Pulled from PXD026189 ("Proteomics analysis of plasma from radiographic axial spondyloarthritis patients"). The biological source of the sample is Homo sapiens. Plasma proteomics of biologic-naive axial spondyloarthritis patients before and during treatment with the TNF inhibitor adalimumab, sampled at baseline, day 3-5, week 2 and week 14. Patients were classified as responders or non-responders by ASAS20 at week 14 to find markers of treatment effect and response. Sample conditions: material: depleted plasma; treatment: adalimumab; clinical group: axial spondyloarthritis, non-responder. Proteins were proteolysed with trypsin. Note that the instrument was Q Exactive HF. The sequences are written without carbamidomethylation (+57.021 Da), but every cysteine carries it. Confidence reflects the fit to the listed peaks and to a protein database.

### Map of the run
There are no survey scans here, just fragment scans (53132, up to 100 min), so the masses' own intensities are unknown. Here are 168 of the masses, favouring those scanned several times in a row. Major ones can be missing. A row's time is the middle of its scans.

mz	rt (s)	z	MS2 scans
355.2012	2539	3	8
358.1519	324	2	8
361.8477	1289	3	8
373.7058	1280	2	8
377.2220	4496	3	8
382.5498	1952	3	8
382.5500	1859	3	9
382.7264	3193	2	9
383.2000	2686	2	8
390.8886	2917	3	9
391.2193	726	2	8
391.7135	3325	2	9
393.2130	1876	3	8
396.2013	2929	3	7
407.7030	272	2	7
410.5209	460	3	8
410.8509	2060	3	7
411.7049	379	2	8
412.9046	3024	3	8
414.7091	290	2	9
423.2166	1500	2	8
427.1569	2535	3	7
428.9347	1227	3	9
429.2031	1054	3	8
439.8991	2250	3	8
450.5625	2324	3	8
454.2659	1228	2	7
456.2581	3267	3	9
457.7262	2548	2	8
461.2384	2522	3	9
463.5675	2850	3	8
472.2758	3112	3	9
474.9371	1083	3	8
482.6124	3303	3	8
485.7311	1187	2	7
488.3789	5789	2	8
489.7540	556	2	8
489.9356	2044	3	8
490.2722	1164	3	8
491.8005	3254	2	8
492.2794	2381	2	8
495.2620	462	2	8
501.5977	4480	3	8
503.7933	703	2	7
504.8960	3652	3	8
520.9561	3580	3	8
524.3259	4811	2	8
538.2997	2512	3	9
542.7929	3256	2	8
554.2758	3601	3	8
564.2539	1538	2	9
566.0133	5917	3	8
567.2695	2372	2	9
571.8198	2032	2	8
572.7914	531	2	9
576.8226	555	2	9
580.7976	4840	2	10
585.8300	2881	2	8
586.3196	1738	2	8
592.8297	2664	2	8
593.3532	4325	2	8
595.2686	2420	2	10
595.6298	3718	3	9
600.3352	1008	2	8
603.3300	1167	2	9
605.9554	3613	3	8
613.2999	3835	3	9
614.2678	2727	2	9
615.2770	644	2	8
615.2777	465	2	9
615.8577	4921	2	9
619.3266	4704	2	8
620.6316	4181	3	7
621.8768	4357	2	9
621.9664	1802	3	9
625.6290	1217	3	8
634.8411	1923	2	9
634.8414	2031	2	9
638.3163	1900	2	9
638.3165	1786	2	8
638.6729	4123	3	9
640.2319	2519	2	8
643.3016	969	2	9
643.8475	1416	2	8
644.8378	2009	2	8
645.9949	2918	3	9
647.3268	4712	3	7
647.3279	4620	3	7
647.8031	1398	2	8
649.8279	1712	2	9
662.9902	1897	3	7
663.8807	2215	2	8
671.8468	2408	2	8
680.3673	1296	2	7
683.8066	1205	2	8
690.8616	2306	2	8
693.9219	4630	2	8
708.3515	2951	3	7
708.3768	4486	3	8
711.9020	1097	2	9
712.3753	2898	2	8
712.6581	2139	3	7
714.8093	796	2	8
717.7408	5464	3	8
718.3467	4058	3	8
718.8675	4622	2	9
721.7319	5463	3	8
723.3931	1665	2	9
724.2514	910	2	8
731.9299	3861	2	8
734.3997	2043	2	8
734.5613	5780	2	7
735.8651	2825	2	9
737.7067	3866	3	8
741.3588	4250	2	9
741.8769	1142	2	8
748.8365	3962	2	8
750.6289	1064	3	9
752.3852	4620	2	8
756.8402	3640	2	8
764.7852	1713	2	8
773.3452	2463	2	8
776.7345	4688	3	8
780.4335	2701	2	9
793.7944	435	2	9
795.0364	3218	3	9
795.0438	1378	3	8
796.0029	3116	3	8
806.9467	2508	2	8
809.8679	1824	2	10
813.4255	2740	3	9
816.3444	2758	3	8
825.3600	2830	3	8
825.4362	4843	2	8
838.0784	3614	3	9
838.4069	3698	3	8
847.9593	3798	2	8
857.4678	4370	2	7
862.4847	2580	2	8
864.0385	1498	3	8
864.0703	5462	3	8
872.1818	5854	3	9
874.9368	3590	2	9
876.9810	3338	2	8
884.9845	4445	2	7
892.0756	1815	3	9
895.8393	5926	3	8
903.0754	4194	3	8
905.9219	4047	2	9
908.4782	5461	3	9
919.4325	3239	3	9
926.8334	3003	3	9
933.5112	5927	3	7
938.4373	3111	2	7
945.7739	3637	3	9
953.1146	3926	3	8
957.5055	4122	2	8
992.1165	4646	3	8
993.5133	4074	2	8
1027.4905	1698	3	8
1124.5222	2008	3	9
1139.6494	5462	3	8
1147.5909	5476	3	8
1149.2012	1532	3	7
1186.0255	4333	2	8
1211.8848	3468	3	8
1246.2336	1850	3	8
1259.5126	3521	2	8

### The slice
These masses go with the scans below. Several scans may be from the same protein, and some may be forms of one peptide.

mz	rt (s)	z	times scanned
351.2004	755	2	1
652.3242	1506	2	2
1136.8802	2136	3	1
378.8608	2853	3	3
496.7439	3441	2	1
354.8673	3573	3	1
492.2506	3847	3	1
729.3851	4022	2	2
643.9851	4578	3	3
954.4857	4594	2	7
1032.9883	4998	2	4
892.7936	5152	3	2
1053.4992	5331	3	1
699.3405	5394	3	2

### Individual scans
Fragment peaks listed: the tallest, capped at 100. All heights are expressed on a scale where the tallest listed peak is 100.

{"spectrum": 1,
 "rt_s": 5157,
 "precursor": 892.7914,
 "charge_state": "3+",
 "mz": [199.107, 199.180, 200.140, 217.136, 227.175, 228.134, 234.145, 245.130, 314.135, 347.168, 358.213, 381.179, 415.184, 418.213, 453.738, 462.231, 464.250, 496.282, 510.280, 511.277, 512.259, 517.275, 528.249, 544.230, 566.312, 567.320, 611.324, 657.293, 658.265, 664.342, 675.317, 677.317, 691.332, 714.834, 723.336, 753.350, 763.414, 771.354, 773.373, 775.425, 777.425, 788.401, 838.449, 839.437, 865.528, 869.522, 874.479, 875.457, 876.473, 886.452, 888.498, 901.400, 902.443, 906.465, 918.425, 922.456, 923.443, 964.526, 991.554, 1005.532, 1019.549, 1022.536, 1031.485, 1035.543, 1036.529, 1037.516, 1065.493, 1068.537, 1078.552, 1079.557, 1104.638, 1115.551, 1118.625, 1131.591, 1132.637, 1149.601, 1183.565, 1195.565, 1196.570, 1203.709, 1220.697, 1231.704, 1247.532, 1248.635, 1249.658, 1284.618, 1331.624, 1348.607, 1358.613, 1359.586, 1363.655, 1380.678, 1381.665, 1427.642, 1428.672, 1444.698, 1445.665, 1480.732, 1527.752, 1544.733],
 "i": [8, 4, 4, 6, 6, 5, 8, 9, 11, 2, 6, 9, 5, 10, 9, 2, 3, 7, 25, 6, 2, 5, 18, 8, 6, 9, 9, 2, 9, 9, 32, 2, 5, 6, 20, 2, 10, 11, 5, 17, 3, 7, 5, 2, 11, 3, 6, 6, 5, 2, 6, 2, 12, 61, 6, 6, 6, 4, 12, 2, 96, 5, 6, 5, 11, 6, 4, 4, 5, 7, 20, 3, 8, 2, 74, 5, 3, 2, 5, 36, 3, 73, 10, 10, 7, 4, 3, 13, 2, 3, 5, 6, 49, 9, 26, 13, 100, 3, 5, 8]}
Annotated peaks: y2 +SK = 234.145, y3 +M(+15.99) = 381.179, y4 +F = 528.249, y5 +F = 675.317, y6 +I = 788.401, y7 +N = 902.443, y8 +Q(+0.98) = 1031.485, y11 +TDT = 1348.607, y12 +P = 1445.665, y12^2+ = 723.336, y13 +V = 1544.733, b6 = 775.425, b7 +M = 906.465, b7^2+ = 453.738, b8 +I = 1019.549, b8^2+ = 510.280, b9 +I = 1132.637, b10 +V = 1231.704, y4-64 = 464.250, y7-64 = 838.449, y9-64 = 1068.537, y10-64 = 1183.565, y11-64 = 1284.618, y12-64 = 1381.665, y12-18 = 1427.642, y12-64^2+ = 691.332, y13-64 = 1480.732, a8 = 991.554, a9 = 1104.638, a10 = 1203.709, internal-PT = 199.107, internal-II-28 = 199.180, internal-NI-28 = 200.140, internal-PF-28 = 217.136, internal-II = 227.175, internal-NI = 228.134, internal-PF = 245.130, internal-PTD = 314.135, internal-PFL = 358.213, internal-PTDT = 415.184, internal-PTDTQ(+0.98)N = 658.265
Peptide candidates:
  FNRPFLMIIVPTDTQ(+0.98)NIFFM(+15.99)SK	0.98

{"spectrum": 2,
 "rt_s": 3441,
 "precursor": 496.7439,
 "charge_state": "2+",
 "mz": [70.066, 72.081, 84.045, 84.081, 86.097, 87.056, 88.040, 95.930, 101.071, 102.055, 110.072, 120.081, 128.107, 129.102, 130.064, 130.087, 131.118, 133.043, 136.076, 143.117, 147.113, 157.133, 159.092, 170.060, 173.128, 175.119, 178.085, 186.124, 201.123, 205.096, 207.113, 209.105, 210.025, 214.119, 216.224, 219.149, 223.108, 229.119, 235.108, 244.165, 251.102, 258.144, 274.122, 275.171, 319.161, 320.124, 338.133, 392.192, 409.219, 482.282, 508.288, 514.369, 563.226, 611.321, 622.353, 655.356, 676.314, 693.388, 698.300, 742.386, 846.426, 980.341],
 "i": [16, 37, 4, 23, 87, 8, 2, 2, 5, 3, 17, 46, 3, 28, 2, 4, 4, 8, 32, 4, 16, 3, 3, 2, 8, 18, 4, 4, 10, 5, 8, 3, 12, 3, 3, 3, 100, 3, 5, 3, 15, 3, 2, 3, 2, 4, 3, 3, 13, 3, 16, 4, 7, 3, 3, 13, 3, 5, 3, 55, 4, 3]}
Annotated peaks: y1 +R = 175.119, y3 +FS = 409.219, y4 +V = 508.288, y5 +F = 655.356, y6 +S = 742.386, b2 +SY = 251.102, b3 +S = 338.133, y3-17 = 392.192, b3-18 = 320.124, a2 = 223.108, internal-SF-28 = 207.113, internal-SF = 235.108, immonium V = 72.081, immonium F = 120.081, immonium Y = 136.076
Peptide candidates:
  SYSFVFSR	0.99

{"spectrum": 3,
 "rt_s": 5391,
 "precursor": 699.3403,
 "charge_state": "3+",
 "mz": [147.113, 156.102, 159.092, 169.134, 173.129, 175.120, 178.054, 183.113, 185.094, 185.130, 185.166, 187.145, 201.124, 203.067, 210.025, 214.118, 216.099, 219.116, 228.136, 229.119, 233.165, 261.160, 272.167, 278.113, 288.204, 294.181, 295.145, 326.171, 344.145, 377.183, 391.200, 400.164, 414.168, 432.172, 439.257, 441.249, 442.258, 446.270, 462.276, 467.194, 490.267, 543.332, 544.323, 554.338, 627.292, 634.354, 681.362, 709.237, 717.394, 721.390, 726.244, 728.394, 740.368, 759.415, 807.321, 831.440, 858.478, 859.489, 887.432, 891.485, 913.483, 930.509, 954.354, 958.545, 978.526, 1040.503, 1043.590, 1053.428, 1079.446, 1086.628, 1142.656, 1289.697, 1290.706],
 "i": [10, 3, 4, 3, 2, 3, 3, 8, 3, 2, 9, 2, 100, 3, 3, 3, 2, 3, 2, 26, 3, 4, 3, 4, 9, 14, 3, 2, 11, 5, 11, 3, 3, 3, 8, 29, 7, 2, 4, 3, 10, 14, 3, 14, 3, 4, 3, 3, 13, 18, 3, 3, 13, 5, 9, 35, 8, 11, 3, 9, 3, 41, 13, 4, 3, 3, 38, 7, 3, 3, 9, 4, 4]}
Annotated peaks: y1 +K = 147.113, y2 +F = 294.181, y3 +F = 441.249, y4 +I = 554.338, y5 +Y = 717.394, y6 +N = 831.440, y7 +V = 930.509, y8 +L = 1043.590, y9 +V = 1142.656, y10 +M(+15.99) = 1289.697, b2 +DL = 229.119, b3 +D = 344.145, b7 = 807.321, b8 +M(+15.99) = 954.354, b9 +V = 1053.428, y7-17 = 913.483, a2 = 201.124, internal-DS = 203.067, internal-VN = 214.118, internal-SQ = 216.099, internal-IF-28 = 233.165, internal-IF = 261.160, internal-NY = 278.113, internal-FF = 295.145, internal-VNY = 377.183, internal-NYI = 391.200, internal-DSQT = 432.172, internal-LVNY = 490.267, y10 isotope = 1290.706
Peptide candidates:
  DLDSQTM(+15.99)M(+15.99)VLVNYIFFK	0.99

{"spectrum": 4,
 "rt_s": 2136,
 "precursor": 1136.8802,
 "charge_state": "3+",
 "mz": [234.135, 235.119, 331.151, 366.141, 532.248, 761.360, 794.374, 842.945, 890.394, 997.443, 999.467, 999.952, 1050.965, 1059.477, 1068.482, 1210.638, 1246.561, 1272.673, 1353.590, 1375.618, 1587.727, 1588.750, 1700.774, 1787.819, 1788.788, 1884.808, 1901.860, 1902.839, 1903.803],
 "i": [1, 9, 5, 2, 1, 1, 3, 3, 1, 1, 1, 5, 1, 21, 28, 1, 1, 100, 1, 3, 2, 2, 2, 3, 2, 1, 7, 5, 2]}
Annotated peaks: y4 = 532.248, y5^2+ +E = 331.151, y7 +TQ = 890.394, y10 +ENL = 1246.561, y11 +E = 1375.618, y14 +PLD = 1700.774, y15 +S = 1787.819, y16 +N = 1901.860, y17^2+ +P = 999.952, y18^2+ +H = 1068.482, y16-17 = 1884.808, y18-18^2+ = 1059.477
Peptide candidates:
  LLAAGFCPAVLCHPNSPLDEENLTQENQDR	0.90

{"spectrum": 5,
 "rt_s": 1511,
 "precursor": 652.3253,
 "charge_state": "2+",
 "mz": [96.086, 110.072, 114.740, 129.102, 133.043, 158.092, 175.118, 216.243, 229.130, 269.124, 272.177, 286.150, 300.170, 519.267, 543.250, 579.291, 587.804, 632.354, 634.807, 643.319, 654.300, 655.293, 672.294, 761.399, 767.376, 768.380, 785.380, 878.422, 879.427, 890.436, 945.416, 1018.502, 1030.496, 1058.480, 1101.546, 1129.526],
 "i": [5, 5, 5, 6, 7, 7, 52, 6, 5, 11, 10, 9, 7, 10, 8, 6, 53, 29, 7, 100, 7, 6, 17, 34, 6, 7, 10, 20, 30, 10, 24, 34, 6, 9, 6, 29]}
Annotated peaks: y1 +R = 175.118, y4 +CLA = 519.267, y5 +L = 632.354, y6 +E = 761.399, y7 +E = 890.436, y8 +Q = 1018.502, y9^2+ +R = 587.804, b2 +Q(+0.98)R = 286.150, b4 +QE = 543.250, b5 +E = 672.294, b6 +L = 785.380, b7 +C = 945.416, b8 +L = 1058.480, b9 +A = 1129.526, y1-17 = 158.092, y2-17 = 229.130, y9-17^2+ = 579.291, b2-17 = 269.124, b6-18 = 767.376, a8 = 1030.496, precursor-18^2+ = 643.319, immonium C(cam) = 133.043
Peptide candidates:
  Q(+0.98)RQEELCLAR	0.99

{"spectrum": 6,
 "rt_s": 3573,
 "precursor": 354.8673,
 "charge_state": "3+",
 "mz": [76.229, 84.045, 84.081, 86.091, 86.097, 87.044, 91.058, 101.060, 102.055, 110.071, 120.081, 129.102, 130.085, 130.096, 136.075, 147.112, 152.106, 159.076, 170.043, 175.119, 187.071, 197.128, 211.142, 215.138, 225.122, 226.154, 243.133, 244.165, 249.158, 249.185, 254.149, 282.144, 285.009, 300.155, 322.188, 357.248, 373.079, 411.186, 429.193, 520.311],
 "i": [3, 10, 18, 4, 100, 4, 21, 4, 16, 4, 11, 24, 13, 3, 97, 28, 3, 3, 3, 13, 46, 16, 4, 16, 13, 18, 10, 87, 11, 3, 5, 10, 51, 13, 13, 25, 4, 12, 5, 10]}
Annotated peaks: y1 +K = 147.112, y2 +P = 244.165, y3 +L = 357.248, y4 +Y = 520.311, b2 +EI = 243.133, b3 +G = 300.155, b4 +E = 429.193, y1-18 = 129.102, y1-17 = 130.085, y2-18 = 226.154, b2-18 = 225.122, b3-18 = 282.144, b4-18 = 411.186, a1 = 102.055, a2 = 215.138, internal-GE-28 = 159.076, internal-GE = 187.071, internal-LP = 211.142, immonium E-18 = 84.045, immonium K-17 = 84.081, immonium L/I = 86.097, immonium Y = 136.075
Peptide candidates:
  EIGELYLPK selected as M+1	0.99

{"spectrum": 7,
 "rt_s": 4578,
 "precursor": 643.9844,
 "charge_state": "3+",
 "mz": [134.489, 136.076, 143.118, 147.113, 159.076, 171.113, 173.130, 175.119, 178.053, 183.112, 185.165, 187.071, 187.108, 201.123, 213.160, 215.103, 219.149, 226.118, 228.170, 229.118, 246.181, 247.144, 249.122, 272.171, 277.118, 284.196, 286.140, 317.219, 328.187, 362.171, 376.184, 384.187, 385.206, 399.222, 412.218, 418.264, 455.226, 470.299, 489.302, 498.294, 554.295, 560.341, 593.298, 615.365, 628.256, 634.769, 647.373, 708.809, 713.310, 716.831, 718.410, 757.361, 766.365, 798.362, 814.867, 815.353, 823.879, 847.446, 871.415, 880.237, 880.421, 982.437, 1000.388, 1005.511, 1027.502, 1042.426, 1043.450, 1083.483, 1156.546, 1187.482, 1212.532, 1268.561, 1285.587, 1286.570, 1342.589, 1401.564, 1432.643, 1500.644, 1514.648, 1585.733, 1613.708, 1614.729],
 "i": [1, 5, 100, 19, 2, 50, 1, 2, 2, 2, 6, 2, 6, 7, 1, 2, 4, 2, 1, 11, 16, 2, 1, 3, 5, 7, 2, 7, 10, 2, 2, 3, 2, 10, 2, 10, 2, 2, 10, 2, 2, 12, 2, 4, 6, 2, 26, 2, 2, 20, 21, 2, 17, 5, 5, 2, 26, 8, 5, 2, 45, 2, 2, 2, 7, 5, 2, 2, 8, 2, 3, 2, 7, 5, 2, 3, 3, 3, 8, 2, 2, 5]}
Annotated peaks: y1 +K = 147.113, y2 +V = 246.181, y3 +A = 317.219, y4 +T = 418.264, y5 +A = 489.302, y6 +A = 560.341, y7 +S = 647.373, y8 +A = 718.410, y9 +E = 847.446, y11 +GT = 1005.511, y12 +E(+21.98) = 1156.546, y13 +E = 1285.587, y14 +F = 1432.643, y14^2+ = 716.831, y15^2+ +V = 766.365, y16^2+ +D = 823.879, y17^2+ +L = 880.421, b2 +AV = 171.113, b3 +L = 284.196, b4 +D = 399.222, b5 +V = 498.294, b9 = 982.437, b10 +T = 1083.483, b11 +E = 1212.532, b16 = 1613.708, y2-18 = 228.170, y4-17^2+ = 201.123, y13-17 = 1268.561, y15-18^2+ = 757.361, y16-18^2+ = 814.867, y16-17^2+ = 815.353, y17-18^2+ = 871.415, a2 = 143.118, a5 = 470.299, a16 = 1585.733, internal-GT = 159.076, internal-VL-28 = 185.165, internal-DV-28 = 187.108, internal-VL = 213.160, internal-DV = 215.103, internal-VF-28 = 219.149, internal-LD = 229.118, internal-VF = 247.144, internal-FE-28 = 249.122, internal-FE = 277.118, internal-VLD = 328.187, internal-DVF = 362.171, internal-VFE = 376.184
Peptide candidates:
  AVLDVFEEGTEASAATAVK plus a sodium ion in place of a proton (+21.982 Da), site not determined	0.90

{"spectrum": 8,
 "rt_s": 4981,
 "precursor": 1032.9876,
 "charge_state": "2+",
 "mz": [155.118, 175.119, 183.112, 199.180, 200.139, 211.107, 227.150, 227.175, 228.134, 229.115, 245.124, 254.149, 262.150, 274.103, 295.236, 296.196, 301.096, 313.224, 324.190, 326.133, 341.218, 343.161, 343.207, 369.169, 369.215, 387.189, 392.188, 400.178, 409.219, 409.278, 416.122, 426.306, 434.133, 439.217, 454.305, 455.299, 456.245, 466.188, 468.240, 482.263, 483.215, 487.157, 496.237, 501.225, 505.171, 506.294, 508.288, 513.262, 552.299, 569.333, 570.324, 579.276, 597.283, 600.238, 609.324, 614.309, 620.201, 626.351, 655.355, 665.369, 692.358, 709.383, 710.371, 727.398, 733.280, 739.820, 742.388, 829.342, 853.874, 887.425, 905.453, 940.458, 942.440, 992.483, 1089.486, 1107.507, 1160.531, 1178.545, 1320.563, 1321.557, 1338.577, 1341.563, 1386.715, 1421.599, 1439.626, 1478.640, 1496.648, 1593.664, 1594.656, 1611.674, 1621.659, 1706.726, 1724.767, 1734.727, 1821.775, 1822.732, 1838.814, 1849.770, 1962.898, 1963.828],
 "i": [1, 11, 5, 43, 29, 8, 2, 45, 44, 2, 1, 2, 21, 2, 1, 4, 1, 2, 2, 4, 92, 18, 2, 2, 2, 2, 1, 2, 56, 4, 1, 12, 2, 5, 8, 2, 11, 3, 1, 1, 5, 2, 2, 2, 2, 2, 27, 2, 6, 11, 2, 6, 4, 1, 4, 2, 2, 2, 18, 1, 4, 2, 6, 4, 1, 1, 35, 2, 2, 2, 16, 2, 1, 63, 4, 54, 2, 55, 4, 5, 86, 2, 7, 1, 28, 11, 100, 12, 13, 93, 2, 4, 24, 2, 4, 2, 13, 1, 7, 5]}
Compared with scan 2, this peptide measures about 1072.49 Da heavier. The peaks in common include scan 2's y1, y3, y4, y5 and y6.
Annotated peaks: y1 +R = 175.119, y2 +S = 262.150, y3 +F = 409.219, y4 +V = 508.288, y5 +F = 655.355, y6 +S = 742.388, y7 +Y = 905.453, y8 +S = 992.483, y9 +D = 1107.507, y10 +A = 1178.545, y11 +C = 1338.577, y12 +T = 1439.626, y13 +G = 1496.648, y14 +D = 1611.674, y15 +L = 1724.767, y16 +N = 1838.814, b2 +LL = 227.175, b3 +N = 341.218, b4 +L = 454.305, b5 +D = 569.333, b6 +G = 626.351, b7 +T = 727.398, b8 +C = 887.425, b11 +ADS = 1160.531, y2-17 = 245.124, y11-18 = 1320.563, y11-17 = 1321.557, y13-18 = 1478.640, y13-18^2+ = 739.820, y14-18 = 1593.664, y14-17 = 1594.656, y15-18^2+ = 853.874, y16-17 = 1821.775, b3-17 = 324.190, b5-17 = 552.299, b6-17 = 609.324, b7-18 = 709.383, b7-17 = 710.371, b9-18 = 940.458, a2 = 199.180, a3 = 313.224, a4 = 426.306, internal-LN-28 = 200.139, internal-LN = 228.134, internal-DGT = 274.103, internal-NLD = 343.161, internal-LDGT = 387.189, internal-DGTC = 434.133, internal-LNLD = 456.245
Peptide candidates:
  LLNLDGTCADSYSFVFSR	0.99

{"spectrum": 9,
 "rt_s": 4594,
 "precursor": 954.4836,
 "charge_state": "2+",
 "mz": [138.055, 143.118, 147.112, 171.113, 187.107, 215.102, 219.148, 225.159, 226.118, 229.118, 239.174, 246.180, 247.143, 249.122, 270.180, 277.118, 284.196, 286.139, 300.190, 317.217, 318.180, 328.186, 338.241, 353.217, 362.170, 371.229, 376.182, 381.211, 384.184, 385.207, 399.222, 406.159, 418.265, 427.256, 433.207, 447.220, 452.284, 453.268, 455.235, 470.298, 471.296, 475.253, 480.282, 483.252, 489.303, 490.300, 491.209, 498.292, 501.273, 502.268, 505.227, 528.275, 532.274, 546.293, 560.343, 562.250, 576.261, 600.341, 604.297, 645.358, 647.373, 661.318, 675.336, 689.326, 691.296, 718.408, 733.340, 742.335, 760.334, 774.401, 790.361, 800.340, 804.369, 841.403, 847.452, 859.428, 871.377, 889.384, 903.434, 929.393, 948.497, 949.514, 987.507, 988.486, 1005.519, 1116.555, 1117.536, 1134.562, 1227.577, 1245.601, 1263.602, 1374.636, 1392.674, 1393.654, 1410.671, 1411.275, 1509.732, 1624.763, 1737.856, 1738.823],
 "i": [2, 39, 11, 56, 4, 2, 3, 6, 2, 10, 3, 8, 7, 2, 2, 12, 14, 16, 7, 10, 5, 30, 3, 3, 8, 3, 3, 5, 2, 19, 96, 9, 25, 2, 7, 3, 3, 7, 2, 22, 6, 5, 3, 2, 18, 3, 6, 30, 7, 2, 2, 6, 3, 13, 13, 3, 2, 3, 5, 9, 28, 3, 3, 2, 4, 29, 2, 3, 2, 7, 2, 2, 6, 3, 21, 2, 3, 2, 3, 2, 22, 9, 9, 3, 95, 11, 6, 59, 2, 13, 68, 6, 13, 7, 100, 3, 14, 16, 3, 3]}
Compared with scan 7, this peptide measures about 21.98 Da lighter. Recurring here: that scan's y3, y4, y5, y6, y7, y8, y9 and y11. Shifted by that mass: that scan's y12 to 1134.562, y13 to 1263.602, y14 to 1410.671.
Annotated peaks: y1 +K = 147.112, y2 +V = 246.180, y3 +A = 317.217, y4 +T = 418.265, y5 +A = 489.303, y6 +A = 560.343, y7 +S = 647.373, y8 +A = 718.408, y9 +E = 847.452, y10 +T = 948.497, y11 +G = 1005.519, y12 +E = 1134.562, y13 +E = 1263.602, y14 +F = 1410.671, y15 +V = 1509.732, y16 +D = 1624.763, y17 +L = 1737.856, b2 +AV = 171.113, b3 +L = 284.196, b4 +D = 399.222, b5 +V = 498.292, b6 +F = 645.358, b7 +E = 774.401, b8 +E = 903.434, y3-17 = 300.190, y5-18 = 471.296, y11-18 = 987.507, y11-17 = 988.486, y12-18 = 1116.555, y12-17 = 1117.536, y13-18 = 1245.601, y14-18 = 1392.674, y14-17 = 1393.654, y16-17^2+ = 804.369, b4-18 = 381.211, b5-18 = 480.282, a2 = 143.118, a4 = 371.229, a5 = 470.298, internal-DV-28 = 187.107, internal-DV = 215.102, internal-VF-28 = 219.148, internal-LD = 229.118, internal-VF = 247.143, internal-FE-28 = 249.122, internal-FE = 277.118, internal-VLD = 328.186, internal-DVF = 362.170, internal-FEE = 406.159, internal-VLDV = 427.256, internal-LDVF = 475.253, internal-DVFE = 491.209, internal-VFEE = 505.227
Peptide candidates:
  AVLDVFEEGTEASAATAVK	0.99

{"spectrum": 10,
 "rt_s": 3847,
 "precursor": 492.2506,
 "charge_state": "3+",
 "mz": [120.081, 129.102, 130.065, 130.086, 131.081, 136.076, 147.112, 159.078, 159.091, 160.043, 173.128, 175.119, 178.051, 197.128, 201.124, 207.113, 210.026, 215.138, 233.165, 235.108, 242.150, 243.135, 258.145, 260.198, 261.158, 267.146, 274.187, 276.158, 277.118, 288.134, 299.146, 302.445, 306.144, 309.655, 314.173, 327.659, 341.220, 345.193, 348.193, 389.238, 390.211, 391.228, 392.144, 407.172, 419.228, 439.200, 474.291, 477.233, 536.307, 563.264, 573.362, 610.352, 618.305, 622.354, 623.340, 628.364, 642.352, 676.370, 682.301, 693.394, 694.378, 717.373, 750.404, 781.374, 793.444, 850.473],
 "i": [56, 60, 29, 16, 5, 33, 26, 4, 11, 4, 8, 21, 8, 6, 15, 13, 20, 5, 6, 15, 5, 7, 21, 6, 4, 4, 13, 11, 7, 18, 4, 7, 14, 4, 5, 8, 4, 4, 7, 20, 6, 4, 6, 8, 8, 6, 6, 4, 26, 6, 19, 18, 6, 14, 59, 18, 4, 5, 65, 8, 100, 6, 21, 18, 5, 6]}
Annotated peaks: y1 +K = 147.112, y2 +Q(+0.98) = 276.158, y3 +L = 389.238, y4 +F = 536.307, y5 +S = 623.340, y6 +A = 694.378, y7 +V = 793.444, y8 +G = 850.473, b3 +M(+15.99)KY = 439.200, b5 +WG = 682.301, b6 +V = 781.374, y1-18 = 129.102, y1-17 = 130.086, y2-18 = 258.145, y6-18 = 676.370, b5-64 = 618.305, b6-64 = 717.373, internal-AS-28 = 131.081, internal-AS = 159.078, internal-SF-28 = 207.113, internal-LQ(+0.98)-28 = 215.138, internal-FL-28 = 233.165, internal-SF = 235.108, internal-LQ(+0.98) = 243.135, internal-FL = 261.158, internal-ASF-18 = 288.134, internal-ASF = 306.144, internal-SFL = 348.193, internal-YWG = 407.172, internal-ASFL = 419.228, internal-SFLQ(+0.98) = 477.233, immonium F = 120.081, immonium Y = 136.076, immonium W = 159.091
Peptide candidates:
  M(+15.99)KYWGVASFLQ(+0.98)K	0.95
  MKYW(+15.99)GVASFLQ(+0.98)K	0.05
The doubt is over which residue is modified.

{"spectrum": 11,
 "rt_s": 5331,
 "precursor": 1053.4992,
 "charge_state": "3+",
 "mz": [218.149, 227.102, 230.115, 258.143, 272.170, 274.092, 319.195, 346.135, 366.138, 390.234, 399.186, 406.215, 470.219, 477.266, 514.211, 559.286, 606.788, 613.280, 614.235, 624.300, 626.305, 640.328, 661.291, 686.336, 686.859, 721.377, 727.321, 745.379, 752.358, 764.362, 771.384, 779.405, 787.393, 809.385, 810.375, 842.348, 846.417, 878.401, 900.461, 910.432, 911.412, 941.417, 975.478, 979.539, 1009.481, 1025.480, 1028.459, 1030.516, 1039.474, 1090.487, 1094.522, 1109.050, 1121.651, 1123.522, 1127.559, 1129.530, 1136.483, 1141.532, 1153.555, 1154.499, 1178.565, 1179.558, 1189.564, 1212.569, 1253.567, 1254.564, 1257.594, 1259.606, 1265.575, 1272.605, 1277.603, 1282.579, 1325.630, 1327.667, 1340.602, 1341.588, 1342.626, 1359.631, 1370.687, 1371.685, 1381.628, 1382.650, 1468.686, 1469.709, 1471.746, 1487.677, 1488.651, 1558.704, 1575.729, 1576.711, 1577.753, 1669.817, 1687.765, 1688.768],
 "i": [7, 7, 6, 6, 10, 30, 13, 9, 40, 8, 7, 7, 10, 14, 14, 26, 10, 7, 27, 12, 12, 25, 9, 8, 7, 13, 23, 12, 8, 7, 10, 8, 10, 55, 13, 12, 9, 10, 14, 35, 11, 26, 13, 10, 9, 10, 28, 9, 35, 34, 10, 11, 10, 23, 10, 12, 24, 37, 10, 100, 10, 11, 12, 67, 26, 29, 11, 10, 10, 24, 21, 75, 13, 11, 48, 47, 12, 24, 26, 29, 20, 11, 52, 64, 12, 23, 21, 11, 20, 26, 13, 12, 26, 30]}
Annotated peaks: y2 +AK = 218.149, y3 +T = 319.195, y4 +A = 390.234, y5 +S = 477.266, y6 +M(+15.99) = 624.300, y7 +Q = 752.358, y8 +G = 809.385, y9 +T = 910.432, y10 +E = 1039.474, y11 +D = 1154.499, y12 +V = 1253.567, y13 +S = 1340.602, y14 +F = 1487.677, y16 +AE = 1687.765, y21^2+ = 1129.530, y23^2+ +FL = 1259.606, b4 = 470.219, b6 +GL = 640.328, b7 +F = 787.393, b12 = 1371.685, b12^2+ = 686.336, b14^2+ +VA = 771.384, y8-64 = 745.379, y10-64 = 975.478, y11-18 = 1136.483, y12-64 = 1189.564, b2-17 = 227.102, b16-18^2+ = 900.461, y12 isotope = 1254.564, y16 isotope = 1688.768
Peptide candidates:
  KDPEGLFLQDN(+0.98)IVAEFSVDETGQM(+15.99)SATAK selected as M+1	0.60
  KDPEGLFLQ(+0.98)DNIVAEFSVDETGQM(+15.99)SATAK selected as M+1	0.30

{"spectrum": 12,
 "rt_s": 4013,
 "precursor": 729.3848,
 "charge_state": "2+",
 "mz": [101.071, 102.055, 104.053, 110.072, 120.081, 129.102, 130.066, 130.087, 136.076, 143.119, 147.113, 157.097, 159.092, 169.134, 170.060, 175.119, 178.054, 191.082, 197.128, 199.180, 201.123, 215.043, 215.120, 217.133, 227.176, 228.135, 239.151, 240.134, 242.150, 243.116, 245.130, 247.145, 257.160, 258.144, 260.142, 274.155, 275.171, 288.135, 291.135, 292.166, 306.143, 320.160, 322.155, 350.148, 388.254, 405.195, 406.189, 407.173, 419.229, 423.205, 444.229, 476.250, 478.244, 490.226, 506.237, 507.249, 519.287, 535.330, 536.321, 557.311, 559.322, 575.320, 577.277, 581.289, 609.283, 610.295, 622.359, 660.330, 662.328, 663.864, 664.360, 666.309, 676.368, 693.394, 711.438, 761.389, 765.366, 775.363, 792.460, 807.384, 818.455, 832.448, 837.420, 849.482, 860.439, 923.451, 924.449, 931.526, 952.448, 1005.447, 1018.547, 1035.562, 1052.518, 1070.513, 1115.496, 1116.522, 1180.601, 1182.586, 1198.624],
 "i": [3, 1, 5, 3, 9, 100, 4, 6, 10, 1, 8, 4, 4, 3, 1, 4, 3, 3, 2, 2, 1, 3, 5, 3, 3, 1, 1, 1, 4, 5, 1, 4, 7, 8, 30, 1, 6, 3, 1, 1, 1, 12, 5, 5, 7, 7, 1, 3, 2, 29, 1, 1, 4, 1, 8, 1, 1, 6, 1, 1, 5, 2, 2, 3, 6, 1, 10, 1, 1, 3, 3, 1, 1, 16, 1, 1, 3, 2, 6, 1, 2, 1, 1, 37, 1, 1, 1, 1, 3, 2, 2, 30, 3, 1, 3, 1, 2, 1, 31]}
Annotated peaks: y1 +K = 147.113, y2 +Q = 275.171, y3 +L = 388.254, y5 +SF = 622.359, y6 +A = 693.394, y7 +V = 792.460, y8 +G = 849.482, y9 +W = 1035.562, y10 +Y = 1198.624, y11^2+ +K = 663.864, b2 +MK = 260.142, b3 +Y = 423.205, b4 +W = 609.283, b5 +G = 666.309, b8 +VAS = 923.451, b9 +F = 1070.513, y1-18 = 129.102, y1-17 = 130.087, y2-18 = 257.160, y2-17 = 258.144, y6-17 = 676.368, y8-17 = 832.448, b2-17 = 243.116, b3-18 = 405.195, a4 = 581.289, internal-GV = 157.097, internal-GVA = 228.135, internal-LQ = 242.150, internal-ASF-18 = 288.135, internal-KY = 292.166, internal-ASF = 306.143, internal-YW-28 = 322.155, internal-YW = 350.148, internal-YWG = 407.173, internal-ASFL = 419.229, internal-SFLQ = 476.250, internal-KYW = 478.244, internal-YWGV = 506.237, immonium Q = 101.071, immonium M = 104.053, immonium F = 120.081, immonium Y = 136.076, immonium W = 159.092, y11^2+ isotope = 664.360
Peptide candidates:
  MKYWGVASFLQK	0.99

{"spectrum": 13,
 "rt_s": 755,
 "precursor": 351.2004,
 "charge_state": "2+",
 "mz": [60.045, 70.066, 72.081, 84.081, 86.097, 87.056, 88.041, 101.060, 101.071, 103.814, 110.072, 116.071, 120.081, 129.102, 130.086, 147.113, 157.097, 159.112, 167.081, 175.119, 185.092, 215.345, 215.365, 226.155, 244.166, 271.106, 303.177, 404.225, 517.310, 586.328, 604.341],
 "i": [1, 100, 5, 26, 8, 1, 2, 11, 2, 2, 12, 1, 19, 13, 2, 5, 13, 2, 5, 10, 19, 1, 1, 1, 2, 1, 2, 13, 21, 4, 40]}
Annotated peaks: y1 +R = 175.119, y3 +GA = 303.177, y4 +T = 404.225, y5 +L = 517.310, y6 +S = 604.341, b2 +PS = 185.092, y6-18 = 586.328, b2-18 = 167.081, a2 = 157.097, immonium S = 60.045, immonium P = 70.066, immonium L/I = 86.097
Peptide candidates:
  PSLTGAR	0.90

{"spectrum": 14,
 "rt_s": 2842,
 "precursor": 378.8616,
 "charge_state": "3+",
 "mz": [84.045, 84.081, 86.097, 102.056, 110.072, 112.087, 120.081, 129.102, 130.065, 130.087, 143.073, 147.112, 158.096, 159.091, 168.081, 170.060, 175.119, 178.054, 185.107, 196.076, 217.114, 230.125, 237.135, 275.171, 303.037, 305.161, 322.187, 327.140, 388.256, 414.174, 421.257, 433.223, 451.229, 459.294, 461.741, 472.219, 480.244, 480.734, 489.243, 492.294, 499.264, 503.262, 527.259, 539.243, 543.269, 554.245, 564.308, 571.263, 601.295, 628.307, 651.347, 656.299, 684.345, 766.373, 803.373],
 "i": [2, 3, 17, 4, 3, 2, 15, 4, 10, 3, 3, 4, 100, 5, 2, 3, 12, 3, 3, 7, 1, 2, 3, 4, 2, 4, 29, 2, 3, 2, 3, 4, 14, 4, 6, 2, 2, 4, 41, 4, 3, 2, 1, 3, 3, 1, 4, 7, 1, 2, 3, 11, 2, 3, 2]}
Annotated peaks: y1 +R = 175.119, y2 +F = 322.187, y3 +E = 451.229, y4 +L = 564.308, y5 +S = 651.347, y6 +D = 766.373, y7^2+ +R = 461.741, b2^2+ +(+26.02)-WR = 185.107, b4 +DS = 571.263, b5 +L = 684.345, b7^2+ +EF = 480.734, y2-17 = 305.161, y3-18 = 433.223, y3-18^2+ = 217.114, b7-17^2+ = 472.219, a4 = 543.269, immonium E-18 = 84.045, immonium L/I = 86.097, immonium E = 102.056, immonium R-17 = 112.087, immonium F = 120.081, immonium W = 159.091
Peptide candidates:
  (+26.02)-WRDSLEFR	0.85

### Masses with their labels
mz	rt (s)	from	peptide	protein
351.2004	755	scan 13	PSLTGAR	-
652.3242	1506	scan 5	Q(+0.98)RQEELCLAR	RBP4
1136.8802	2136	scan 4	LLAAGFCPAVLCHPNSPLDEENLTQENQDR	SERPINA3
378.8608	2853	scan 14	(+26.02)-WRDSLEFR	SERPINA3
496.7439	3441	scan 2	SYSFVFSR	RBP4
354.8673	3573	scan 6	EIGELYLPK selected as M+1	SERPINA3
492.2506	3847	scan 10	M(+15.99)KYWGVASFLQ(+0.98)K (site uncertain)	RBP4
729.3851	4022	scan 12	MKYWGVASFLQK	RBP4
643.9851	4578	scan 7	AVLDVFEEGTEASAATAVK with a sodium ion in place of a proton (+21.982 Da) (unlocalised)	SERPINA3
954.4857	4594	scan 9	AVLDVFEEGTEASAATAVK	SERPINA3
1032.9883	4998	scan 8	LLNLDGTCADSYSFVFSR	RBP4
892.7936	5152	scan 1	FNRPFLMIIVPTDTQ(+0.98)NIFFM(+15.99)SK	SERPINA3
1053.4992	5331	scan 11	KDPEGLFLQDN(+0.98)IVAEFSVDETGQM(+15.99)SATAK selected as M+1 (uncertain)	RBP4
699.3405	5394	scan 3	DLDSQTM(+15.99)M(+15.99)VLVNYIFFK	SERPINA3

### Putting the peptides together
- Scans 1, 3, 4, 6, 7, 9 and 14: 6 peptides of Alpha-1-antichymotrypsin (SERPINA3, P01011). These scans cover residues 12-41, 198-214, 299-315, 361-379 and 395-416 of its 423 residues.
- Scans 2, 5, 8, 10, 11 and 12: 5 peptides of Retinol-binding protein 4 (RBP4, P02753). These scans cover residues 48-76, 106-117, 140-157 and 172-181 of its 201 residues.